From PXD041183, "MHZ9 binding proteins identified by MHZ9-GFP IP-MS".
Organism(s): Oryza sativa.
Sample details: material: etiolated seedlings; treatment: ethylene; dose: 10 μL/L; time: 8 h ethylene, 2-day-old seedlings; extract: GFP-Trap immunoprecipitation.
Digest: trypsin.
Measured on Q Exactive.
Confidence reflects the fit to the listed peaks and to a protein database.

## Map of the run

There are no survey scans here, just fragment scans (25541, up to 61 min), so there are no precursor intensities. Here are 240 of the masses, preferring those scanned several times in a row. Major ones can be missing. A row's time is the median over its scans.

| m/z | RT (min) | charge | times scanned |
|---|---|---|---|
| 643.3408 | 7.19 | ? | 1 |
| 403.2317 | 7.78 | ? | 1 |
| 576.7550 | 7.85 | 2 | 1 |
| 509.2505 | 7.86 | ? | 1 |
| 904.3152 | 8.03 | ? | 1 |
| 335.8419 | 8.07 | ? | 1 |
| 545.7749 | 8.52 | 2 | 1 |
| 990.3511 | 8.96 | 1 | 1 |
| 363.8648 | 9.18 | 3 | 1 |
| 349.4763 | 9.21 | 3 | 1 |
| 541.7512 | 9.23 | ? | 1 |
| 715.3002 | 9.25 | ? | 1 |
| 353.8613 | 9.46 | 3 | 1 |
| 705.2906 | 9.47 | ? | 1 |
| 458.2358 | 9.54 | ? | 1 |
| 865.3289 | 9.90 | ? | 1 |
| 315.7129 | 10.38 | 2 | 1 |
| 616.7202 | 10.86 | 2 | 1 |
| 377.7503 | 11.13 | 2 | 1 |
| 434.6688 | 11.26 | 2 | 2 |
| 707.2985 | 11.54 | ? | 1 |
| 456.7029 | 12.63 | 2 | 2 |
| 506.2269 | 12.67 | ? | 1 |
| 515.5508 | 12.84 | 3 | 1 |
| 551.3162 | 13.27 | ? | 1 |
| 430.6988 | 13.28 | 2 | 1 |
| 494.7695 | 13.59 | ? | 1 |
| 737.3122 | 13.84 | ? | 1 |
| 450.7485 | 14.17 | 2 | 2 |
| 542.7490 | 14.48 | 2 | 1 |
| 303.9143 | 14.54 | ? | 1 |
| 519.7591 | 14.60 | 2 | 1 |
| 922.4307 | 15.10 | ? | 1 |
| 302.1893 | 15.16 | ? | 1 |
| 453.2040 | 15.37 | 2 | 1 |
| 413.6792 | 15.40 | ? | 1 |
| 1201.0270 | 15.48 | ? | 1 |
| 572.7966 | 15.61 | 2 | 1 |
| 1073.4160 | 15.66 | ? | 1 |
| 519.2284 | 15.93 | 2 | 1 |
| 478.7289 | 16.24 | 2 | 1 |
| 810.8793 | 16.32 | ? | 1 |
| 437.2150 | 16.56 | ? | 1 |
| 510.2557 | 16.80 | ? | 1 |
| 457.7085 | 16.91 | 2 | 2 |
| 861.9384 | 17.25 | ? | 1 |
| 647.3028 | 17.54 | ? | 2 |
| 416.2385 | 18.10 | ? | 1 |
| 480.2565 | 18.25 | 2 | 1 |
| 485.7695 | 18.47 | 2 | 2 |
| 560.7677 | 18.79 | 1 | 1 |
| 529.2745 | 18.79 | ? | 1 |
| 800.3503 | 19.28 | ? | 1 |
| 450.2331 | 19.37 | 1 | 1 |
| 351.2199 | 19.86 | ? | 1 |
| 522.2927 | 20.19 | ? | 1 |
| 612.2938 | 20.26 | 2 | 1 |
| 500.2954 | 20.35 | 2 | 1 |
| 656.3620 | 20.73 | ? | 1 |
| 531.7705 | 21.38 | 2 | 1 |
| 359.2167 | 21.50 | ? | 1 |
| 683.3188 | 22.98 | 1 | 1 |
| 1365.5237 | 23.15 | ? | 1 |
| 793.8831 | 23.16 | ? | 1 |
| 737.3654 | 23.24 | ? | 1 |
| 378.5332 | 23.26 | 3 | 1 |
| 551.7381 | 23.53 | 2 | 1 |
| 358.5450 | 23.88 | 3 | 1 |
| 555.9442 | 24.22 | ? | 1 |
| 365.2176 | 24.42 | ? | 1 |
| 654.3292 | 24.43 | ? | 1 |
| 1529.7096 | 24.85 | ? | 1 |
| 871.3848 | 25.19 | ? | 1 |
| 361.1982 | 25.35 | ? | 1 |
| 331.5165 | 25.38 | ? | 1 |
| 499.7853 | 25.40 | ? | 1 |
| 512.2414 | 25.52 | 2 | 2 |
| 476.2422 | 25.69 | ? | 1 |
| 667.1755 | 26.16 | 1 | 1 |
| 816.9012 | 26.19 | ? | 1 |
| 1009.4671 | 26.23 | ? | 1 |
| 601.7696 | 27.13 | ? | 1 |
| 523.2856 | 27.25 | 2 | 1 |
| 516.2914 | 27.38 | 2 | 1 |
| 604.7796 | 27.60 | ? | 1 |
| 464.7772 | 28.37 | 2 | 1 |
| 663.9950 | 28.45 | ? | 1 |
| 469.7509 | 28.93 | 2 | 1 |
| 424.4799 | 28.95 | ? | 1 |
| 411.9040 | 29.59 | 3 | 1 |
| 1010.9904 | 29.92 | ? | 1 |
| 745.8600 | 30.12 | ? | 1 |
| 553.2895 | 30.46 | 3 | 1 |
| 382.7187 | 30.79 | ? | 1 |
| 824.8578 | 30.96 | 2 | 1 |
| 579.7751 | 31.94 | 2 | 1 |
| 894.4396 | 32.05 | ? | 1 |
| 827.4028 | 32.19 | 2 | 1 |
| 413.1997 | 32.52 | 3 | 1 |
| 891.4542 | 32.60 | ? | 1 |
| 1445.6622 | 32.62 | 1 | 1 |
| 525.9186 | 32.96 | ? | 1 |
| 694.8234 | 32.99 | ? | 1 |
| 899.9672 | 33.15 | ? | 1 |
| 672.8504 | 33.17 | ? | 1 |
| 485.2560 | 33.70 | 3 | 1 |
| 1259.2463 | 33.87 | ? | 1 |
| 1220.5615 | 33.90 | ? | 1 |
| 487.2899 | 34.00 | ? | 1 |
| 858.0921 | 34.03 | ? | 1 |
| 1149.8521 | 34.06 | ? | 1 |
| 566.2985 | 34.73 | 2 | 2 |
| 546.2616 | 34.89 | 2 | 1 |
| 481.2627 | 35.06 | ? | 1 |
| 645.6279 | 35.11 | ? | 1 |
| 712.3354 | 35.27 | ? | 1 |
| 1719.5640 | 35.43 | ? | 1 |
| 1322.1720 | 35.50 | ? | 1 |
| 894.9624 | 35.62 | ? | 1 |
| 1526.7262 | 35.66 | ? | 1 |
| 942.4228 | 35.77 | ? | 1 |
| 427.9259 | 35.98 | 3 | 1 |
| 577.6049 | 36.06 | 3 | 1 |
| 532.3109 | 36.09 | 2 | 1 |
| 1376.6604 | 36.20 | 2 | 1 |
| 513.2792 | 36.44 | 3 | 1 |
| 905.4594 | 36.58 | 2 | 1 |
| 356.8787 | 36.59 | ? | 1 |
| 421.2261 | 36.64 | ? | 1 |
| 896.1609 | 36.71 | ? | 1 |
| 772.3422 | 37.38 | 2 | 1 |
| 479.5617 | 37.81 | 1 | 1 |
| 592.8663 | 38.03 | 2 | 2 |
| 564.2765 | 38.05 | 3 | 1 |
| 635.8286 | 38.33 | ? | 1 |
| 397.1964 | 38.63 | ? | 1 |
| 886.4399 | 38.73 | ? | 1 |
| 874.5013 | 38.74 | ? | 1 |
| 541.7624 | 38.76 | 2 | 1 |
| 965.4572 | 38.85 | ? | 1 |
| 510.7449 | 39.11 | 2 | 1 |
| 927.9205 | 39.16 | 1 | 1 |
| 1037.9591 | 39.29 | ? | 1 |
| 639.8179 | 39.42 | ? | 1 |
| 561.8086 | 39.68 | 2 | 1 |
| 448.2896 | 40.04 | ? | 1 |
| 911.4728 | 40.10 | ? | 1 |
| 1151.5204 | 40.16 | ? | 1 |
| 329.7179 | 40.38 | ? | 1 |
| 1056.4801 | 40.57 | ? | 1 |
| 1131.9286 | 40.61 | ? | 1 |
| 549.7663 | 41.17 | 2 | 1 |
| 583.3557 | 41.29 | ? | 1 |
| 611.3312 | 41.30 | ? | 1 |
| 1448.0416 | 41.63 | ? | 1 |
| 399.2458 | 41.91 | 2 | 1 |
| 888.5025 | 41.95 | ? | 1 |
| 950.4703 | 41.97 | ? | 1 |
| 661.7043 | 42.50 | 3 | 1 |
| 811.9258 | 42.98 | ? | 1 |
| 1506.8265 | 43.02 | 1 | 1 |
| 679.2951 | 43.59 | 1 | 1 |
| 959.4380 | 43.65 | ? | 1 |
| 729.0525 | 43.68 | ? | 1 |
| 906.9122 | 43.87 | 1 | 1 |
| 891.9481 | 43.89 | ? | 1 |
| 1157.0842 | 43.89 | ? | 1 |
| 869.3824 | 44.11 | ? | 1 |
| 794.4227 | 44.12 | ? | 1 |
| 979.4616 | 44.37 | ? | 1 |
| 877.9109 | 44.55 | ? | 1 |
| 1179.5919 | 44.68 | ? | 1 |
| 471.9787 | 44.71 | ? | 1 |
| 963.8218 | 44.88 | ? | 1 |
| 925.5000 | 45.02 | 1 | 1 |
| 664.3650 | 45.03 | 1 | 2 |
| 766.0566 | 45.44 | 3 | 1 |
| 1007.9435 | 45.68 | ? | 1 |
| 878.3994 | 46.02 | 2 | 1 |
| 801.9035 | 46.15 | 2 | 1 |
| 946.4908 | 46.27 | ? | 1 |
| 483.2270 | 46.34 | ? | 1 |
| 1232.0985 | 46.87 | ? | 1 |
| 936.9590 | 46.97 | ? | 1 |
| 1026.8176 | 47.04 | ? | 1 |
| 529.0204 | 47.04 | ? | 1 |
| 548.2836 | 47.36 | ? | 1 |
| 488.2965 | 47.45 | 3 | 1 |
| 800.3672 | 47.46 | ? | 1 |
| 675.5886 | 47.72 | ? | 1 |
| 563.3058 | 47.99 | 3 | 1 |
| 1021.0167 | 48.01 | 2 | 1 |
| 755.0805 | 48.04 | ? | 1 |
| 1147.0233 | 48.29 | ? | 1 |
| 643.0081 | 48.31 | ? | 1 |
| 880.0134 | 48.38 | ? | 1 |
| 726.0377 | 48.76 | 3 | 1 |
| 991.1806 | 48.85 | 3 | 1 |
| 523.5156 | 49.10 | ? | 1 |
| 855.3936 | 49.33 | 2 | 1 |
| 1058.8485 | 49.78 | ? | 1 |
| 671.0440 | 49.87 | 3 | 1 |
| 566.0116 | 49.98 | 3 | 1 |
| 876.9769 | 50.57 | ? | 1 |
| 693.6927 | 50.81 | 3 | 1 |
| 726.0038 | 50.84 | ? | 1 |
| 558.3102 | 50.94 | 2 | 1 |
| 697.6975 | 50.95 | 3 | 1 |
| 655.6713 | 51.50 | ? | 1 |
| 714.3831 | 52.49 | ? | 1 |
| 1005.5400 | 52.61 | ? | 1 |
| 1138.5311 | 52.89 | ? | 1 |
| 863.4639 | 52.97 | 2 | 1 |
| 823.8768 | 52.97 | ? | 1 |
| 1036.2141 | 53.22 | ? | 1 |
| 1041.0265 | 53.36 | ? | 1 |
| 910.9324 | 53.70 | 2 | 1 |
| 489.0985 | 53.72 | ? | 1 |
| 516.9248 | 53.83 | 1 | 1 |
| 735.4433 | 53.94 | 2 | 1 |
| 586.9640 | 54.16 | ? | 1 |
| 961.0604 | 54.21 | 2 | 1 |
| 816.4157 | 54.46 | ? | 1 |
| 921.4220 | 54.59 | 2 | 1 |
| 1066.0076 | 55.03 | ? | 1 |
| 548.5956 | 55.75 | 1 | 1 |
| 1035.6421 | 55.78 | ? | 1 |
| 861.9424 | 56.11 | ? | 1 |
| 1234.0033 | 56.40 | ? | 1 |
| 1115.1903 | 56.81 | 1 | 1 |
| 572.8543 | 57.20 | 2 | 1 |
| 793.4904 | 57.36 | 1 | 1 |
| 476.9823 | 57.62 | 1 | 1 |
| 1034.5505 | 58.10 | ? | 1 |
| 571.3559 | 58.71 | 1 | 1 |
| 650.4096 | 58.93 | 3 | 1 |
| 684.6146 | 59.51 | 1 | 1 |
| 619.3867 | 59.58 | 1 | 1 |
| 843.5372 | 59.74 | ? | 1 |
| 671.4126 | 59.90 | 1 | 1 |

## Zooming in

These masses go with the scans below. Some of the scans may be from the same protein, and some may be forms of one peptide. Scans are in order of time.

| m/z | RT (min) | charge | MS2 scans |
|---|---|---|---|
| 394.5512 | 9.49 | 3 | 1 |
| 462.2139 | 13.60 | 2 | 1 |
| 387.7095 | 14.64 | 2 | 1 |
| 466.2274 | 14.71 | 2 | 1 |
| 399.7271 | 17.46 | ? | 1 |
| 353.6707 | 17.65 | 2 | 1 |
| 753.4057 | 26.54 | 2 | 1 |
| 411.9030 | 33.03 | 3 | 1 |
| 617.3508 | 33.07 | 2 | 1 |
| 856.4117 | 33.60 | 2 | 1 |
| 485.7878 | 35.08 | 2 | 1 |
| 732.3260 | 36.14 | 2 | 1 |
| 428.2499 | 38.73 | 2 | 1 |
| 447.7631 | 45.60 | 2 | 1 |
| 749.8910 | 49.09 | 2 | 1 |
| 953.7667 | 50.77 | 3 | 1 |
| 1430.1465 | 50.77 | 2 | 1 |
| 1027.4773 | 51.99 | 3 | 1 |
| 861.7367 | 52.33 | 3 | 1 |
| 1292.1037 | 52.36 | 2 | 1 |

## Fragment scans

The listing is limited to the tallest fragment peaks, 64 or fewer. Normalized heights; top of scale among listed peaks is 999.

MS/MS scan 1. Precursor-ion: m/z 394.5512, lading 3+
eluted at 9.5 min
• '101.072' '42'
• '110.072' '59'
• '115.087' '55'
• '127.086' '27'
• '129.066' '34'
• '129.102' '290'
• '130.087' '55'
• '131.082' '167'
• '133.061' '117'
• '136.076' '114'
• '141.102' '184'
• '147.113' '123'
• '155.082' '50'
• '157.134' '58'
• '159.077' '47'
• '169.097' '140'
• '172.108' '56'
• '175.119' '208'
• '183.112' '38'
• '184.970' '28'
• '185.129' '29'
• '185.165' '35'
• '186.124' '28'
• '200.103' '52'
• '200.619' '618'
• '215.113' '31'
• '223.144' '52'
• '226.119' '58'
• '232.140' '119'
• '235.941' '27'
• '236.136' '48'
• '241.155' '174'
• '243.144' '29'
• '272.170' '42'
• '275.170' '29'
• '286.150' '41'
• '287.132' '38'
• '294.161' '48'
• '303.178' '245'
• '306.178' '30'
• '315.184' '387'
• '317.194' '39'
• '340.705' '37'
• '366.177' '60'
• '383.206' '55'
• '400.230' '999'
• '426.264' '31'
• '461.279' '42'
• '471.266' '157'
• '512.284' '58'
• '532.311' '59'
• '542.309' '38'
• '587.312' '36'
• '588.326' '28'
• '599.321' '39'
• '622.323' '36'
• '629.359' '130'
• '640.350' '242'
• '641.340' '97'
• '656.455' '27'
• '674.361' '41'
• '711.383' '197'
Rank 1: KPAGSAAGAAPAGR, near certain, 99%
From: Zinc finger CCCH domain-containing protein 31 (Os04g0665700, Q7XPK1)
Annotated peaks: 101.072 (int AG-CO) | 129.066 (int AG) | 131.082 (int SA-CO) | 159.077 (int SA) | 169.097 (b4-NH3^2+) | 175.119 (y1) | 200.103 (int AAG) | 200.619 (y4^2+) | 215.113 (y2-NH3) | 226.119 (int PAG) | 232.140 (y2) | 236.136 (y5^2+) | 286.150 (y3-NH3) | 303.178 (y3) | 383.206 (y4-NH3) | 400.230 (y4) | 471.266 (y5) | 512.284 (b6) | 542.309 (y6) | 599.321 (y7) | 622.323 (b8-H2O) | 640.350 (b8) | 711.383 (b9)

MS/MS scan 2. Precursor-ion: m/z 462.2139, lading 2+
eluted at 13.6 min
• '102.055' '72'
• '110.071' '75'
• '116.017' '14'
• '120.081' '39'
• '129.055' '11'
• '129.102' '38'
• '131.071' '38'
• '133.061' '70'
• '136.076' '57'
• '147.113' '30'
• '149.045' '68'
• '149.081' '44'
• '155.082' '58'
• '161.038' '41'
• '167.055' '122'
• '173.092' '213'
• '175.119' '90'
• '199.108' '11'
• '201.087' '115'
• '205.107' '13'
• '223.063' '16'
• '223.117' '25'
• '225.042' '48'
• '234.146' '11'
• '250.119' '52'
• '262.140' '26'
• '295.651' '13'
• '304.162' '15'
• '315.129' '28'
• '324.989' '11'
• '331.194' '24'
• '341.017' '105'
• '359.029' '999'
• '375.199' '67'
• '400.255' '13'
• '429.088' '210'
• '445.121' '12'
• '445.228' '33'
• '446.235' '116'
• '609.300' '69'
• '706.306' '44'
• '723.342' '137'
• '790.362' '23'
Rank 1: AENYAAER, near certain, 99%
From: Os07g0124900 protein (Os07g0124900, Q84J76)
Annotated peaks: 102.055 (Imm-E) | 136.076 (Imm-Y) | 173.092 (a2) | 175.119 (y1) | 201.087 (b2) | 304.162 (y2) | 315.129 (b3) | 375.199 (y3) | 446.235 (y4) | 609.300 (y5) | 723.342 (y6)

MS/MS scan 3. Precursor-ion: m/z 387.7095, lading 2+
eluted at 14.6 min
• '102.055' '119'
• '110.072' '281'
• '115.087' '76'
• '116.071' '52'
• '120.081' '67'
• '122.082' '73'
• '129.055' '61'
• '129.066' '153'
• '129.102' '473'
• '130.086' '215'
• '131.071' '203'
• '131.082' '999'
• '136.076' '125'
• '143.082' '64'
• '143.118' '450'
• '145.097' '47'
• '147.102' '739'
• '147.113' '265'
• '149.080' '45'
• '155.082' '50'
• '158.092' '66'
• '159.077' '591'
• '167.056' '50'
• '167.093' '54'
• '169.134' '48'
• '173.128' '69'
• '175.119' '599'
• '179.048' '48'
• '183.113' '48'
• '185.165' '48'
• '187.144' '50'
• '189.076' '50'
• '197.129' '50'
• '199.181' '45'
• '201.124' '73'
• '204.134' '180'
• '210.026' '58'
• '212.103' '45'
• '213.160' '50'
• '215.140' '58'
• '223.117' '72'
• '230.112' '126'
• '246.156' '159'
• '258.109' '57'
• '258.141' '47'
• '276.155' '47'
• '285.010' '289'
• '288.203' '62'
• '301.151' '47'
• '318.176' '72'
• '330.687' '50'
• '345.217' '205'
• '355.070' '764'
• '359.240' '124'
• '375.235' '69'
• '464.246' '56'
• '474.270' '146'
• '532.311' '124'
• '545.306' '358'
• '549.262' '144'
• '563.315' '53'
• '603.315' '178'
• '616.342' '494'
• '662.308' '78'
Rank 1: TGAAGEIR, likely, 75%
From: Peroxidase (P0681F05.131-1, A3BKK9), if the peptide is right
Annotated peaks: 102.055 (Imm-E) | 131.082 (a2) | 158.092 (y1-NH3) | 159.077 (b2) | 175.119 (y1) | 212.103 (b3-H2O) | 230.112 (b3) | 258.109 (int AGE) | 288.203 (y2) | 301.151 (b4) | 474.270 (y4) | 545.306 (y5) | 616.342 (y6)

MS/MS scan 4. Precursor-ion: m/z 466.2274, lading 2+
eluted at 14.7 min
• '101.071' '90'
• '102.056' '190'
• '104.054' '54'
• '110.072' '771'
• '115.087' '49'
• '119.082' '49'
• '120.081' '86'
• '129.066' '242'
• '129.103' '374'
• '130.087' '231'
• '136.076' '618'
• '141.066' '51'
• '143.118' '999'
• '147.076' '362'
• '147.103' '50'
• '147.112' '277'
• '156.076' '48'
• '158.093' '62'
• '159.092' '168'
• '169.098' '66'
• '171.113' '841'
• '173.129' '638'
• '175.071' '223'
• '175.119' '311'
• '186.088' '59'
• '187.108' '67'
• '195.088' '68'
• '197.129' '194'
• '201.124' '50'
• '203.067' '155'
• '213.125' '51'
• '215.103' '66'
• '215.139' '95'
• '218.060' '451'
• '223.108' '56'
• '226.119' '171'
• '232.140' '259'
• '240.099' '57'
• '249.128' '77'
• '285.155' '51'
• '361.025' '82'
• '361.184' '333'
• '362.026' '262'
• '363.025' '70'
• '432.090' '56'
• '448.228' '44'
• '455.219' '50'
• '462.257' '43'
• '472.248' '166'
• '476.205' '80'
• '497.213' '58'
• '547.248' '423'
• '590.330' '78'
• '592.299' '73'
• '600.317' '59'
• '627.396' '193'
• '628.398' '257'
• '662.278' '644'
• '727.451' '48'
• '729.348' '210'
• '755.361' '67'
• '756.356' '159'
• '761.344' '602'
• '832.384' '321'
Rank 1: VAVDADEGR, near certain, 99%
From: Importin subunit alpha-1b (Os05g0155601, Q9SLX0)
Annotated peaks: 102.056 (Imm-E) | 143.118 (a2) | 158.093 (y1-NH3) | 171.113 (b2) | 175.119 (y1) | 232.140 (y2) | 361.184 (y3) | 547.248 (y5) | 662.278 (y6) | 761.344 (y7) | 832.384 (y8)

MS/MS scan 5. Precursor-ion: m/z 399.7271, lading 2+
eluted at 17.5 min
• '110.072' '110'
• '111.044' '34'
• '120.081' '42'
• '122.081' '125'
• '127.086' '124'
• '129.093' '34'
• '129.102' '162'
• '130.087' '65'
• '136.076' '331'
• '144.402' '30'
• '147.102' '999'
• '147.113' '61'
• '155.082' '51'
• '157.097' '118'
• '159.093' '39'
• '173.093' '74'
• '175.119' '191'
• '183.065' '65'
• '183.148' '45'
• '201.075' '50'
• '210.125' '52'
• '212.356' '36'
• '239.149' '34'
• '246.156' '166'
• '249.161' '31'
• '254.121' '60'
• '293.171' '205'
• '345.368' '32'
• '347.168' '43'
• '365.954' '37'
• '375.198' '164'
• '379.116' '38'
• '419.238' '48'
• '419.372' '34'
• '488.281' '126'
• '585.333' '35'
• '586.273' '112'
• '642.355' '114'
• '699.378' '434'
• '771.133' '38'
Rank 1: VGGPIEAR, near certain, 99%
From: Heat shock protein (Os01g0180800, A0A8J8XXV6)
Annotated peaks: 129.102 (a2) | 157.097 (b2) | 175.119 (y1) | 246.156 (y2) | 293.171 (y5^2+) | 375.198 (y3) | 488.281 (y4) | 585.333 (y5) | 642.355 (y6) | 699.378 (y7)

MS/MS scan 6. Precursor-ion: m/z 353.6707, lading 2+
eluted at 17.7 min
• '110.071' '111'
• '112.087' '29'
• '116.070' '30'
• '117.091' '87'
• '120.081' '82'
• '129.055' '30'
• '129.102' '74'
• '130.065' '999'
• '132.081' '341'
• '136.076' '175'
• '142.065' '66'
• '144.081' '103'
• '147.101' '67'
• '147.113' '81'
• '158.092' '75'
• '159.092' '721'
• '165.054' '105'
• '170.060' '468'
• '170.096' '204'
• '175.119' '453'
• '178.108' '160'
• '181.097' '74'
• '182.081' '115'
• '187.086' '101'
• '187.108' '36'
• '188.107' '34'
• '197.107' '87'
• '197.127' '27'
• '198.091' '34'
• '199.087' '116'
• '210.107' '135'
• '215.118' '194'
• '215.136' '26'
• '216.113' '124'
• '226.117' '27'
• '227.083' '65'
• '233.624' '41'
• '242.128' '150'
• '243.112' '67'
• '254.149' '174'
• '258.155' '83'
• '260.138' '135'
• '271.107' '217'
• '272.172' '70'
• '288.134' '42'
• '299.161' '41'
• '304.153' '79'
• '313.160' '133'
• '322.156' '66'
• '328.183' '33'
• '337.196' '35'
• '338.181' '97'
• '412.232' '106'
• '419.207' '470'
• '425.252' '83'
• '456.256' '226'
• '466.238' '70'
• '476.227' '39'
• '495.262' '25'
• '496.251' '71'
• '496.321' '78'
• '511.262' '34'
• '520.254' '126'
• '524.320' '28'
Rank 1: no peptide assigned

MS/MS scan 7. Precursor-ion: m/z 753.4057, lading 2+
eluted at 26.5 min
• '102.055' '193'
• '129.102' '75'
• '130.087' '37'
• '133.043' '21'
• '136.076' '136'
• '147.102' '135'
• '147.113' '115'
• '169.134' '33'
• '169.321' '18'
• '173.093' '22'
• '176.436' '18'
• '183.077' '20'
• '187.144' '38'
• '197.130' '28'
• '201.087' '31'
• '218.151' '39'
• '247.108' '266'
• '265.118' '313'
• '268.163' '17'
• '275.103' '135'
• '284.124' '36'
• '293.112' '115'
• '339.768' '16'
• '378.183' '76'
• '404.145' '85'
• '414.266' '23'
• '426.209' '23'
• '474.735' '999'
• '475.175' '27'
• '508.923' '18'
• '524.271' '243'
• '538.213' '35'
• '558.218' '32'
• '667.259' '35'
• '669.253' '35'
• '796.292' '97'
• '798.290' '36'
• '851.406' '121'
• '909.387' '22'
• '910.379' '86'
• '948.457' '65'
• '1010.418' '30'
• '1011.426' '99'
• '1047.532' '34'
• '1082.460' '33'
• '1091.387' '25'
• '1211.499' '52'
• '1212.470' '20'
Rank 1: no reliable match

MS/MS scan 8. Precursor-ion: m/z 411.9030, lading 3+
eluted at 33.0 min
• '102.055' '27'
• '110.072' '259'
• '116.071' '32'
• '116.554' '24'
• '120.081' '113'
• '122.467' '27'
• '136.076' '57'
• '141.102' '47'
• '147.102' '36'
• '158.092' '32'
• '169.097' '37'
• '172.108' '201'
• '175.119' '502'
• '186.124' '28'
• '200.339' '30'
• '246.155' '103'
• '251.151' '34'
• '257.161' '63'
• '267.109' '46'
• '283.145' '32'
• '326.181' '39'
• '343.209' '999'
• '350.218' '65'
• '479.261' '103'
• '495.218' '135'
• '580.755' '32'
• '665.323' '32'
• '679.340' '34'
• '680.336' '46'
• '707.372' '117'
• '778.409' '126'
Rank 1: VLHELDALPAR, near certain, 99%
From: Glutamate decarboxylase (OSJNBa0031O09.06, Q8LLP2)
Annotated peaks: 102.055 (Imm-E) | 110.072 (Imm-H) | 141.102 (int PA-CO) | 158.092 (y1-NH3) | 169.097 (int PA) | 172.108 (y3^2+) | 175.119 (y1) | 246.155 (y2) | 251.151 (int LH) | 267.109 (int HE) | 326.181 (y3-NH3) | 343.209 (y3) | 350.218 (b3) | 479.261 (b4) | 495.218 (int HELD) | 707.372 (b6) | 778.409 (b7)

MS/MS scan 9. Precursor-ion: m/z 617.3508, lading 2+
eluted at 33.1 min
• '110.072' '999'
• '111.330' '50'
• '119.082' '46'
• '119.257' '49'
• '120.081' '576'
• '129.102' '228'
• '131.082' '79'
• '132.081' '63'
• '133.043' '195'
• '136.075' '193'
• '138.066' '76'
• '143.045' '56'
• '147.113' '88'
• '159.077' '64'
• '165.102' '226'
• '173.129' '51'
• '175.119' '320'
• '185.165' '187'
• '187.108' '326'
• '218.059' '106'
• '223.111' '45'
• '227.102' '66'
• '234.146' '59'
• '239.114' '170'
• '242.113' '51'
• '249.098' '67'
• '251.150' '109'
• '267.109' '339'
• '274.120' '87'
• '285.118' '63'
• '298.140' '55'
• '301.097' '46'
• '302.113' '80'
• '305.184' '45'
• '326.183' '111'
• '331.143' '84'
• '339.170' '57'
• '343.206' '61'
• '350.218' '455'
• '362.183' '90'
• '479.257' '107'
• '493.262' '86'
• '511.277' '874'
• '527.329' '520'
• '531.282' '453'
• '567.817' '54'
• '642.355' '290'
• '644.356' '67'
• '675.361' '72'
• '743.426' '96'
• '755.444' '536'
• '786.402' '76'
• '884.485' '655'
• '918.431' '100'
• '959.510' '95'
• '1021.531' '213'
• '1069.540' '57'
Same neutral mass as scan 8, at another charge and at about the same time. Shared peaks include that scan's b3, b4, y1 and y3.
Rank 1: VLHELDALPAR, near certain, 99%
From: Glutamate decarboxylase (OSJNBa0031O09.06, Q8LLP2)
Annotated peaks: 110.072 (Imm-H) | 175.119 (y1) | 185.165 (a2) | 239.114 (int HE-CO) | 249.098 (int HE-H2O) | 251.150 (int LH) | 267.109 (int HE) | 326.183 (y3-NH3) | 343.206 (y3) | 350.218 (b3) | 479.257 (b4) | 511.277 (y9^2+) | 527.329 (y5) | 567.817 (y10^2+) | 642.355 (y6) | 755.444 (y7) | 884.485 (y8) | 1021.531 (y9)

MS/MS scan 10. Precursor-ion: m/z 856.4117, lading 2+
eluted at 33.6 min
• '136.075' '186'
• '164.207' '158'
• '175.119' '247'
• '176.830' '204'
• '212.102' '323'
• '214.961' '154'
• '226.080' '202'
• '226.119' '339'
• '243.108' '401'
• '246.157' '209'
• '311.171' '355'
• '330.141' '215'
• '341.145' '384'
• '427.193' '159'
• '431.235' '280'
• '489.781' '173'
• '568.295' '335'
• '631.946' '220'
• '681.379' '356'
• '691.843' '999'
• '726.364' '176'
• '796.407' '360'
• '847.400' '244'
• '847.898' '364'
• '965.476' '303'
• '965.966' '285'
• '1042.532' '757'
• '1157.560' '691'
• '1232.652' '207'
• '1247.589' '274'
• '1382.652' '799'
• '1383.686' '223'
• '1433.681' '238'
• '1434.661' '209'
Rank 1: QNSPQDFVDLHNAAR, near certain, 99%
From: Os07g0124900 protein (Os07g0124900, Q84J76)
Annotated peaks: 175.119 (y1) | 226.080 (b2-NH3) | 226.119 (int PQ) | 243.108 (b2) | 246.157 (y2) | 330.141 (b3) | 341.145 (int PQD) | 427.193 (b4) | 431.235 (y4) | 568.295 (y5) | 681.379 (y6) | 691.843 (y12^2+) | 796.407 (y7) | 847.400 (prec-H2O^2+) | 847.898 (prec-NH3^2+) | 1042.532 (y9) | 1157.560 (y10)

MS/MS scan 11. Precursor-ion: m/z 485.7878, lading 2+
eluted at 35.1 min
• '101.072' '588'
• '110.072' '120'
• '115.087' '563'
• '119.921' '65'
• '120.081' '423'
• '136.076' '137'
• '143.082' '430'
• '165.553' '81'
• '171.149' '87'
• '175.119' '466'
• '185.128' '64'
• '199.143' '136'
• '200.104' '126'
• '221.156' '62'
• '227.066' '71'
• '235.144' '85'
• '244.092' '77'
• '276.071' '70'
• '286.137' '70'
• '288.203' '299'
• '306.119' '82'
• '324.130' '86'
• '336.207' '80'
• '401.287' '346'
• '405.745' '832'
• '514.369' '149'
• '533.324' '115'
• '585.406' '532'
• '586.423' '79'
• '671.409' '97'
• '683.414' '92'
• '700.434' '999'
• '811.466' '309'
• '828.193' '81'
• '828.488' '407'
Rank 1: AAQDALLLR, near certain, 99%
From: Fructose-bisphosphate aldolase, chloroplastic (ALDP, Q40677)
Annotated peaks: 101.072 (Imm-Q) | 115.087 (a2) | 143.082 (b2) | 175.119 (y1) | 185.128 (int AL) | 200.104 (int AQ) | 244.092 (int QD) | 288.203 (y2) | 401.287 (y3) | 405.745 (y7-H2O^2+) | 514.369 (y4) | 585.406 (y5) | 683.414 (y6-NH3) | 700.434 (y6) | 811.466 (y7-NH3) | 828.488 (y7)

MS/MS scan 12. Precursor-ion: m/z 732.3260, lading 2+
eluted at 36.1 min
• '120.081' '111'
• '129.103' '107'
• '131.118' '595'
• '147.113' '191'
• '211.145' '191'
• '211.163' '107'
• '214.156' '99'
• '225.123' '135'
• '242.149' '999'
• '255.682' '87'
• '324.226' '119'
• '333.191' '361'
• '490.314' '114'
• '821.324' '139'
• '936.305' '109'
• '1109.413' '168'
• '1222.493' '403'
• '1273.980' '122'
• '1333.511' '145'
Rank 1: LQIC(+57.02)QEEDDWK, near certain, 99%
From: Uncharacterized protein (OsJ_10605, A3AHB1)
Annotated peaks: 129.103 (y1-H2O) | 147.113 (y1) | 214.156 (a2) | 225.123 (b2-NH3) | 242.149 (b2) | 333.191 (y2) | 821.324 (y6) | 1109.413 (y8) | 1222.493 (y9) | 1333.511 (y10-NH3)

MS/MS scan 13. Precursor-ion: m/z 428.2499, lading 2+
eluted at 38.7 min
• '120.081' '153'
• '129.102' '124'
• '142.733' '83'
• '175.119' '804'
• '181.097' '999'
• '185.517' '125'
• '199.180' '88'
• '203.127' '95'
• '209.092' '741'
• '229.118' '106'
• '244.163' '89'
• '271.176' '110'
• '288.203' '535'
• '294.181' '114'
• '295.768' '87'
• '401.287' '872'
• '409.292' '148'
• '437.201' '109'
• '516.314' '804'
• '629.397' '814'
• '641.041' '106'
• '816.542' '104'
Rank 1: EPLDLIR, near certain, 99%
From: Os01g0866700 protein (Os01g0866700, A0A0P0VAW1)
Annotated peaks: 175.119 (y1) | 209.092 (b2-H2O) | 229.118 (int LD) | 271.176 (y2-NH3) | 288.203 (y2) | 401.287 (y3) | 437.201 (b4-H2O) | 516.314 (y4) | 629.397 (y5)

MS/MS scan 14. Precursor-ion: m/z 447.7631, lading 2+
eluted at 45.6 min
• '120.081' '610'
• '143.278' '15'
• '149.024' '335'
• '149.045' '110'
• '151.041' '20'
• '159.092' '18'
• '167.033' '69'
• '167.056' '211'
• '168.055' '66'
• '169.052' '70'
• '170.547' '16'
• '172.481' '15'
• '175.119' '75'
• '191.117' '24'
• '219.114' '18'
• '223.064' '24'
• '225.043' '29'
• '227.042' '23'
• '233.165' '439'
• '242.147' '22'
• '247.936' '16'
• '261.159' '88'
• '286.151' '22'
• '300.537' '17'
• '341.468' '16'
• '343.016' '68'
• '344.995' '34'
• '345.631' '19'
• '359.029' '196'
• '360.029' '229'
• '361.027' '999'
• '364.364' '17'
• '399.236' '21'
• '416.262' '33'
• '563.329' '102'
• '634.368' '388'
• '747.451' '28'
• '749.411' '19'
Rank 1: FIAFLQR, near certain, 98%
From: Importin subunit alpha-1b (Os05g0155601, Q9SLX0)
Annotated peaks: 120.081 (Imm-F) | 175.119 (y1) | 233.165 (a2) | 261.159 (b2) | 286.151 (y2-NH3) | 399.236 (y3-NH3) | 416.262 (y3) | 563.329 (y4) | 634.368 (y5) | 747.451 (y6)

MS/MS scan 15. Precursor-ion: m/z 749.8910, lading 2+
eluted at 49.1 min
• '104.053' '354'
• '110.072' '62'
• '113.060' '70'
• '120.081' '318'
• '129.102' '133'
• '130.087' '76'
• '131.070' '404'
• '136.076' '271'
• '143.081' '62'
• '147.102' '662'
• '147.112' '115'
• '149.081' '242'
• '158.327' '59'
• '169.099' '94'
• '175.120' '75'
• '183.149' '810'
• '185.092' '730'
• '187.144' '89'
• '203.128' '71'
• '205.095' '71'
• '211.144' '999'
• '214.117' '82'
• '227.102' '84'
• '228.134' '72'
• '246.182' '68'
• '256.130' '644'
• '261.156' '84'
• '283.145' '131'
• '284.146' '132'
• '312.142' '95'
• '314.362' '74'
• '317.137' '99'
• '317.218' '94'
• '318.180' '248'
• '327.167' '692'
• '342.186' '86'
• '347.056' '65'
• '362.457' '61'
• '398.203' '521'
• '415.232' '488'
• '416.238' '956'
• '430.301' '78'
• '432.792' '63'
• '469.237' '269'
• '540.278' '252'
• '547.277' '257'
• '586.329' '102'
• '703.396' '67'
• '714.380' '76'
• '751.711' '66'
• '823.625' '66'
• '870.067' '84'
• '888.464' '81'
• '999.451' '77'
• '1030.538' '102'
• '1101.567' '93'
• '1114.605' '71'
Rank 1: (+42.01)-AAAAAAAAAEEEIAVK, near certain, 99%
From: Os01g0866700 protein (Os01g0866700, A0A0P0VAW1)
Annotated peaks: 129.102 (y1-H2O) | 130.087 (y1-NH3) | 147.112 (y1) | 185.092 (b2) | 214.117 (int AAA) | 228.134 (a3) | 246.182 (y2) | 256.130 (b3) | 317.218 (y3) | 327.167 (b4) | 398.203 (b5) | 430.301 (y4) | 469.237 (b6) | 540.278 (b7) | 888.464 (y8) | 1030.538 (y10) | 1101.567 (y11)

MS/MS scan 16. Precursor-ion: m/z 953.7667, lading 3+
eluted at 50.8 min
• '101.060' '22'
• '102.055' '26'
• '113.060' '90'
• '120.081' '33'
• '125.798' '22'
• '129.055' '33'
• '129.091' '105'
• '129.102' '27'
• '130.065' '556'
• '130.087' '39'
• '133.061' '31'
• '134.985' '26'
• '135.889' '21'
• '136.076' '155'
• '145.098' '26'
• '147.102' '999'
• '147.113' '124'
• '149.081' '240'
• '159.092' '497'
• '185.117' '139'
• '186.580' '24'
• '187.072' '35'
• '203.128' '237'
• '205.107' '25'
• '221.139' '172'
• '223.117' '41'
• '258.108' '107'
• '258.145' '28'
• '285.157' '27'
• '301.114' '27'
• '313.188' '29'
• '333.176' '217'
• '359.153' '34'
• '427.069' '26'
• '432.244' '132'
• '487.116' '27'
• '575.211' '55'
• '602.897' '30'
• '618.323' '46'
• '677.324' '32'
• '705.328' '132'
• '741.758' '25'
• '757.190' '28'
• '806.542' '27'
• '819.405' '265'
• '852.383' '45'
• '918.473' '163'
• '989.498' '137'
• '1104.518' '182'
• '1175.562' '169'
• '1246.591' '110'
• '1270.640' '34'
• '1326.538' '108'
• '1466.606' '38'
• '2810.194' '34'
Rank 1: AGYGENLFGGSGSEWTAADAVNSWVGEK, very likely, 90%
From: Os07g0124900 protein (Os07g0124900, Q84J76)
Annotated peaks: 102.055 (Imm-E) | 120.081 (Imm-F) | 129.102 (y1-H2O) | 130.087 (y1-NH3) | 136.076 (Imm-Y) | 147.113 (y1) | 159.092 (Imm-W) | 187.072 (int GE) | 258.108 (int AAD) | 258.145 (y2-H2O) | 285.157 (int AVN) | 301.114 (int GEN) | 333.176 (y3) | 359.153 (int TAAD) | 432.244 (y4) | 575.211 (b6-NH3) | 618.323 (y5) | 677.324 (a7) | 705.328 (b7) | 819.405 (y7) | 852.383 (b8) | 918.473 (y8) | 989.498 (y9) | 1104.518 (y10) | 1175.562 (y11) | 1246.591 (y12) | 1326.538 (b14)

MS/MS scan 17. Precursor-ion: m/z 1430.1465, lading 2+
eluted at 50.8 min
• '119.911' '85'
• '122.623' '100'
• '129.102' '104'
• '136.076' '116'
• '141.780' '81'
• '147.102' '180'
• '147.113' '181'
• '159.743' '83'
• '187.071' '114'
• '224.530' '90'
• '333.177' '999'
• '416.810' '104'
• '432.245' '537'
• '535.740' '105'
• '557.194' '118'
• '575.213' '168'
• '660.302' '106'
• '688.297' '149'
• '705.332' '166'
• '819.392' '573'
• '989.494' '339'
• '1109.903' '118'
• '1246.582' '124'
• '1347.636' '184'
The same neutral mass as scan 16, at another charge and at about the same time. Recurring here: that scan's b7, y1, y3, y4, y7, y9 and y12.
Rank 1: AGYGENLFGGSGSEWTAADAVNSWVGEK, very likely, 90%
From: Os07g0124900 protein (Os07g0124900, Q84J76)
Annotated peaks: 129.102 (y1-H2O) | 136.076 (Imm-Y) | 147.113 (y1) | 187.071 (int GE) | 333.177 (y3) | 432.245 (y4) | 575.213 (b6-NH3) | 688.297 (b7-NH3) | 705.332 (b7) | 819.392 (y7) | 989.494 (y9) | 1246.582 (y12) | 1347.636 (y13)

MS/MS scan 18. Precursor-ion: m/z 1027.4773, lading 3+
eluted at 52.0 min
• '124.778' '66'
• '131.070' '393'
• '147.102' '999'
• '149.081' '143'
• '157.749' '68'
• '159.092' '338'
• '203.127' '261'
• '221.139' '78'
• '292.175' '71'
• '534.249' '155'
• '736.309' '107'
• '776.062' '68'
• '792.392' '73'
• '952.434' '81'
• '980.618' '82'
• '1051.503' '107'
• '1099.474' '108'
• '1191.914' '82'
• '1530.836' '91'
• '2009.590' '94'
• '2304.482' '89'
Rank 1: LIHSQDEEVLTDAC(+57.02)WALSYLSDGTNDK, toss-up, 60%
From: Importin subunit alpha-1b (Os05g0155601, Q9SLX0), if the peptide is right
Annotated peaks: 159.092 (Imm-W) | 534.249 (y5) | 736.309 (y7) | 952.434 (b8) | 1051.503 (b9)

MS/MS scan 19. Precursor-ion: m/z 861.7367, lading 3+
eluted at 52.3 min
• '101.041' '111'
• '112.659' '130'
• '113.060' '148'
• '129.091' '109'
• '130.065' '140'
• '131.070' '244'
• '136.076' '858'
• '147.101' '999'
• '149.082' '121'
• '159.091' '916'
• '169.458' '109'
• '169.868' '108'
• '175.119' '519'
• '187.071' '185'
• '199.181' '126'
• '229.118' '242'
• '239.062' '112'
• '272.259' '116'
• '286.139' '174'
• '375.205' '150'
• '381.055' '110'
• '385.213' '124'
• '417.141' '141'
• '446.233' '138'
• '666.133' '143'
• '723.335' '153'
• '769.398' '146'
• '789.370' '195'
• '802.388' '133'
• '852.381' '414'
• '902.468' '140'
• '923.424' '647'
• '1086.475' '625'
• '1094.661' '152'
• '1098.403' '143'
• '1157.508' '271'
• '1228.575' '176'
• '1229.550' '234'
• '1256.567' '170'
Relative to scan 2, the neutral mass is about 1659.78 Da heavier. The peaks in common include that scan's y1, y3, y4 and y6.
Rank 1: VEGVGEVVWDDAVAAYAENYAAER, near certain, 99%
From: Os07g0124900 protein (Os07g0124900, Q84J76)
Annotated peaks: 136.076 (Imm-Y) | 159.091 (Imm-W) | 175.119 (y1) | 187.071 (int EG) | 229.118 (b2) | 286.139 (b3) | 375.205 (y3) | 385.213 (b4) | 417.141 (int WDD) | 446.233 (y4) | 723.335 (y6) | 769.398 (b8) | 852.381 (y7) | 923.424 (y8) | 1086.475 (y9) | 1157.508 (y10) | 1228.575 (y11) | 1256.567 (b12)

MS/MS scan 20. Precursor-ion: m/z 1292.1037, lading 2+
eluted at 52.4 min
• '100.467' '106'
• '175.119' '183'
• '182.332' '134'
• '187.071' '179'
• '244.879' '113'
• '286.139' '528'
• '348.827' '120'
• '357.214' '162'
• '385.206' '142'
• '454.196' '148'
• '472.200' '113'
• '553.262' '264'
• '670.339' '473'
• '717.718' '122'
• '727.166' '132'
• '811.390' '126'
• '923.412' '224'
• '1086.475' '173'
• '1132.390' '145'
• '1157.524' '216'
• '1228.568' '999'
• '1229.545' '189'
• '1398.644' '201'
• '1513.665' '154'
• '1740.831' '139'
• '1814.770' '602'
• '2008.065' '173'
The same neutral mass as scan 19, in a different charge state and at about the same time. Shared peaks include scan 19's b3, b4, y1, y8, y9, y10 and y11.
Rank 1: VEGVGEVVWDDAVAAYAENYAAER, very likely, 90%
From: Os07g0124900 protein (Os07g0124900, Q84J76)
Annotated peaks: 175.119 (y1) | 187.071 (int EG) | 286.139 (b3) | 357.214 (a4) | 385.206 (b4) | 553.262 (b6-H2O) | 670.339 (b7) | 923.412 (y8) | 1086.475 (y9) | 1157.524 (y10) | 1228.568 (y11) | 1398.644 (y13) | 1513.665 (y14) | 1814.770 (y16)

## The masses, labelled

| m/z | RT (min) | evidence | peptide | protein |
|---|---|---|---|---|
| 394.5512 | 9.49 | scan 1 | KPAGSAAGAAPAGR | Os04g0665700 |
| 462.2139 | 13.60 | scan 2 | AENYAAER | Os07g0124900 protein (Q84J76) |
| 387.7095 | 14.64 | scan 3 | TGAAGEIR (uncertain) | Peroxidase (A3BKK9), if the peptide is right |
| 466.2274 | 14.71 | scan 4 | VAVDADEGR | Os05g0155601 |
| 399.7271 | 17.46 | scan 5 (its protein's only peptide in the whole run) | VGGPIEAR | Heat shock protein (A0A8J8XXV6) (rests on one peptide) |
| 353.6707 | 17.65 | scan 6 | unlabelled | - |
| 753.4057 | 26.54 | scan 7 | unlabelled | - |
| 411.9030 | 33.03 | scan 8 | VLHELDALPAR | Glutamate decarboxylase (Q8LLP2) |
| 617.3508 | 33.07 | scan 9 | VLHELDALPAR | Glutamate decarboxylase (Q8LLP2) |
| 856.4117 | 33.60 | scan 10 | QNSPQDFVDLHNAAR | Os07g0124900 protein (Q84J76) |
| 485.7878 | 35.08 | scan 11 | AAQDALLLR | ALDP |
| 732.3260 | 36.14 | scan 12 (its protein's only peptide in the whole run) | LQIC(+57.02)QEEDDWK | Uncharacterized protein (A3AHB1) (rests on one peptide) |
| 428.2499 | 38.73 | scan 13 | EPLDLIR | Os01g0866700 protein (A0A0P0VAW1) |
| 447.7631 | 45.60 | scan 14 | FIAFLQR | Os05g0155601 |
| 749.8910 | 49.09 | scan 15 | (+42.01)-AAAAAAAAAEEEIAVK | Os01g0866700 protein (A0A0P0VAW1) |
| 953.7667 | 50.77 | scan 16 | AGYGENLFGGSGSEWTAADAVNSWVGEK | Os07g0124900 protein (Q84J76) |
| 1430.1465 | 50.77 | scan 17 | AGYGENLFGGSGSEWTAADAVNSWVGEK | Os07g0124900 protein (Q84J76) |
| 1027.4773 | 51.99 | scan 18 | LIHSQDEEVLTDAC(+57.02)WALSYLSDGTNDK (uncertain) | Os05g0155601, if the peptide is right |
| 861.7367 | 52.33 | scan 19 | VEGVGEVVWDDAVAAYAENYAAER | Os07g0124900 protein (Q84J76) |
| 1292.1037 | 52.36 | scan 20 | VEGVGEVVWDDAVAAYAENYAAER | Os07g0124900 protein (Q84J76) |

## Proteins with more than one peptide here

- Scans 2, 10, 16, 17, 19 and 20: 4 peptides of Os07g0124900 protein (Os07g0124900, Q84J76). These scans cover residues 29-43, 45-68 and 83-110 of its 179 residues.
- Scans 4 and 14: 2 peptides of Importin subunit alpha-1b (Os05g0155601, Q9SLX0). These scans cover residues 18-26 and 126-132 of its 534 residues. Scan 18 may belong here too.
- Scans 13 and 15: 2 peptides of Os01g0866700 protein (Os01g0866700, A0A0P0VAW1). These scans cover residues 2-24 of its 104 residues.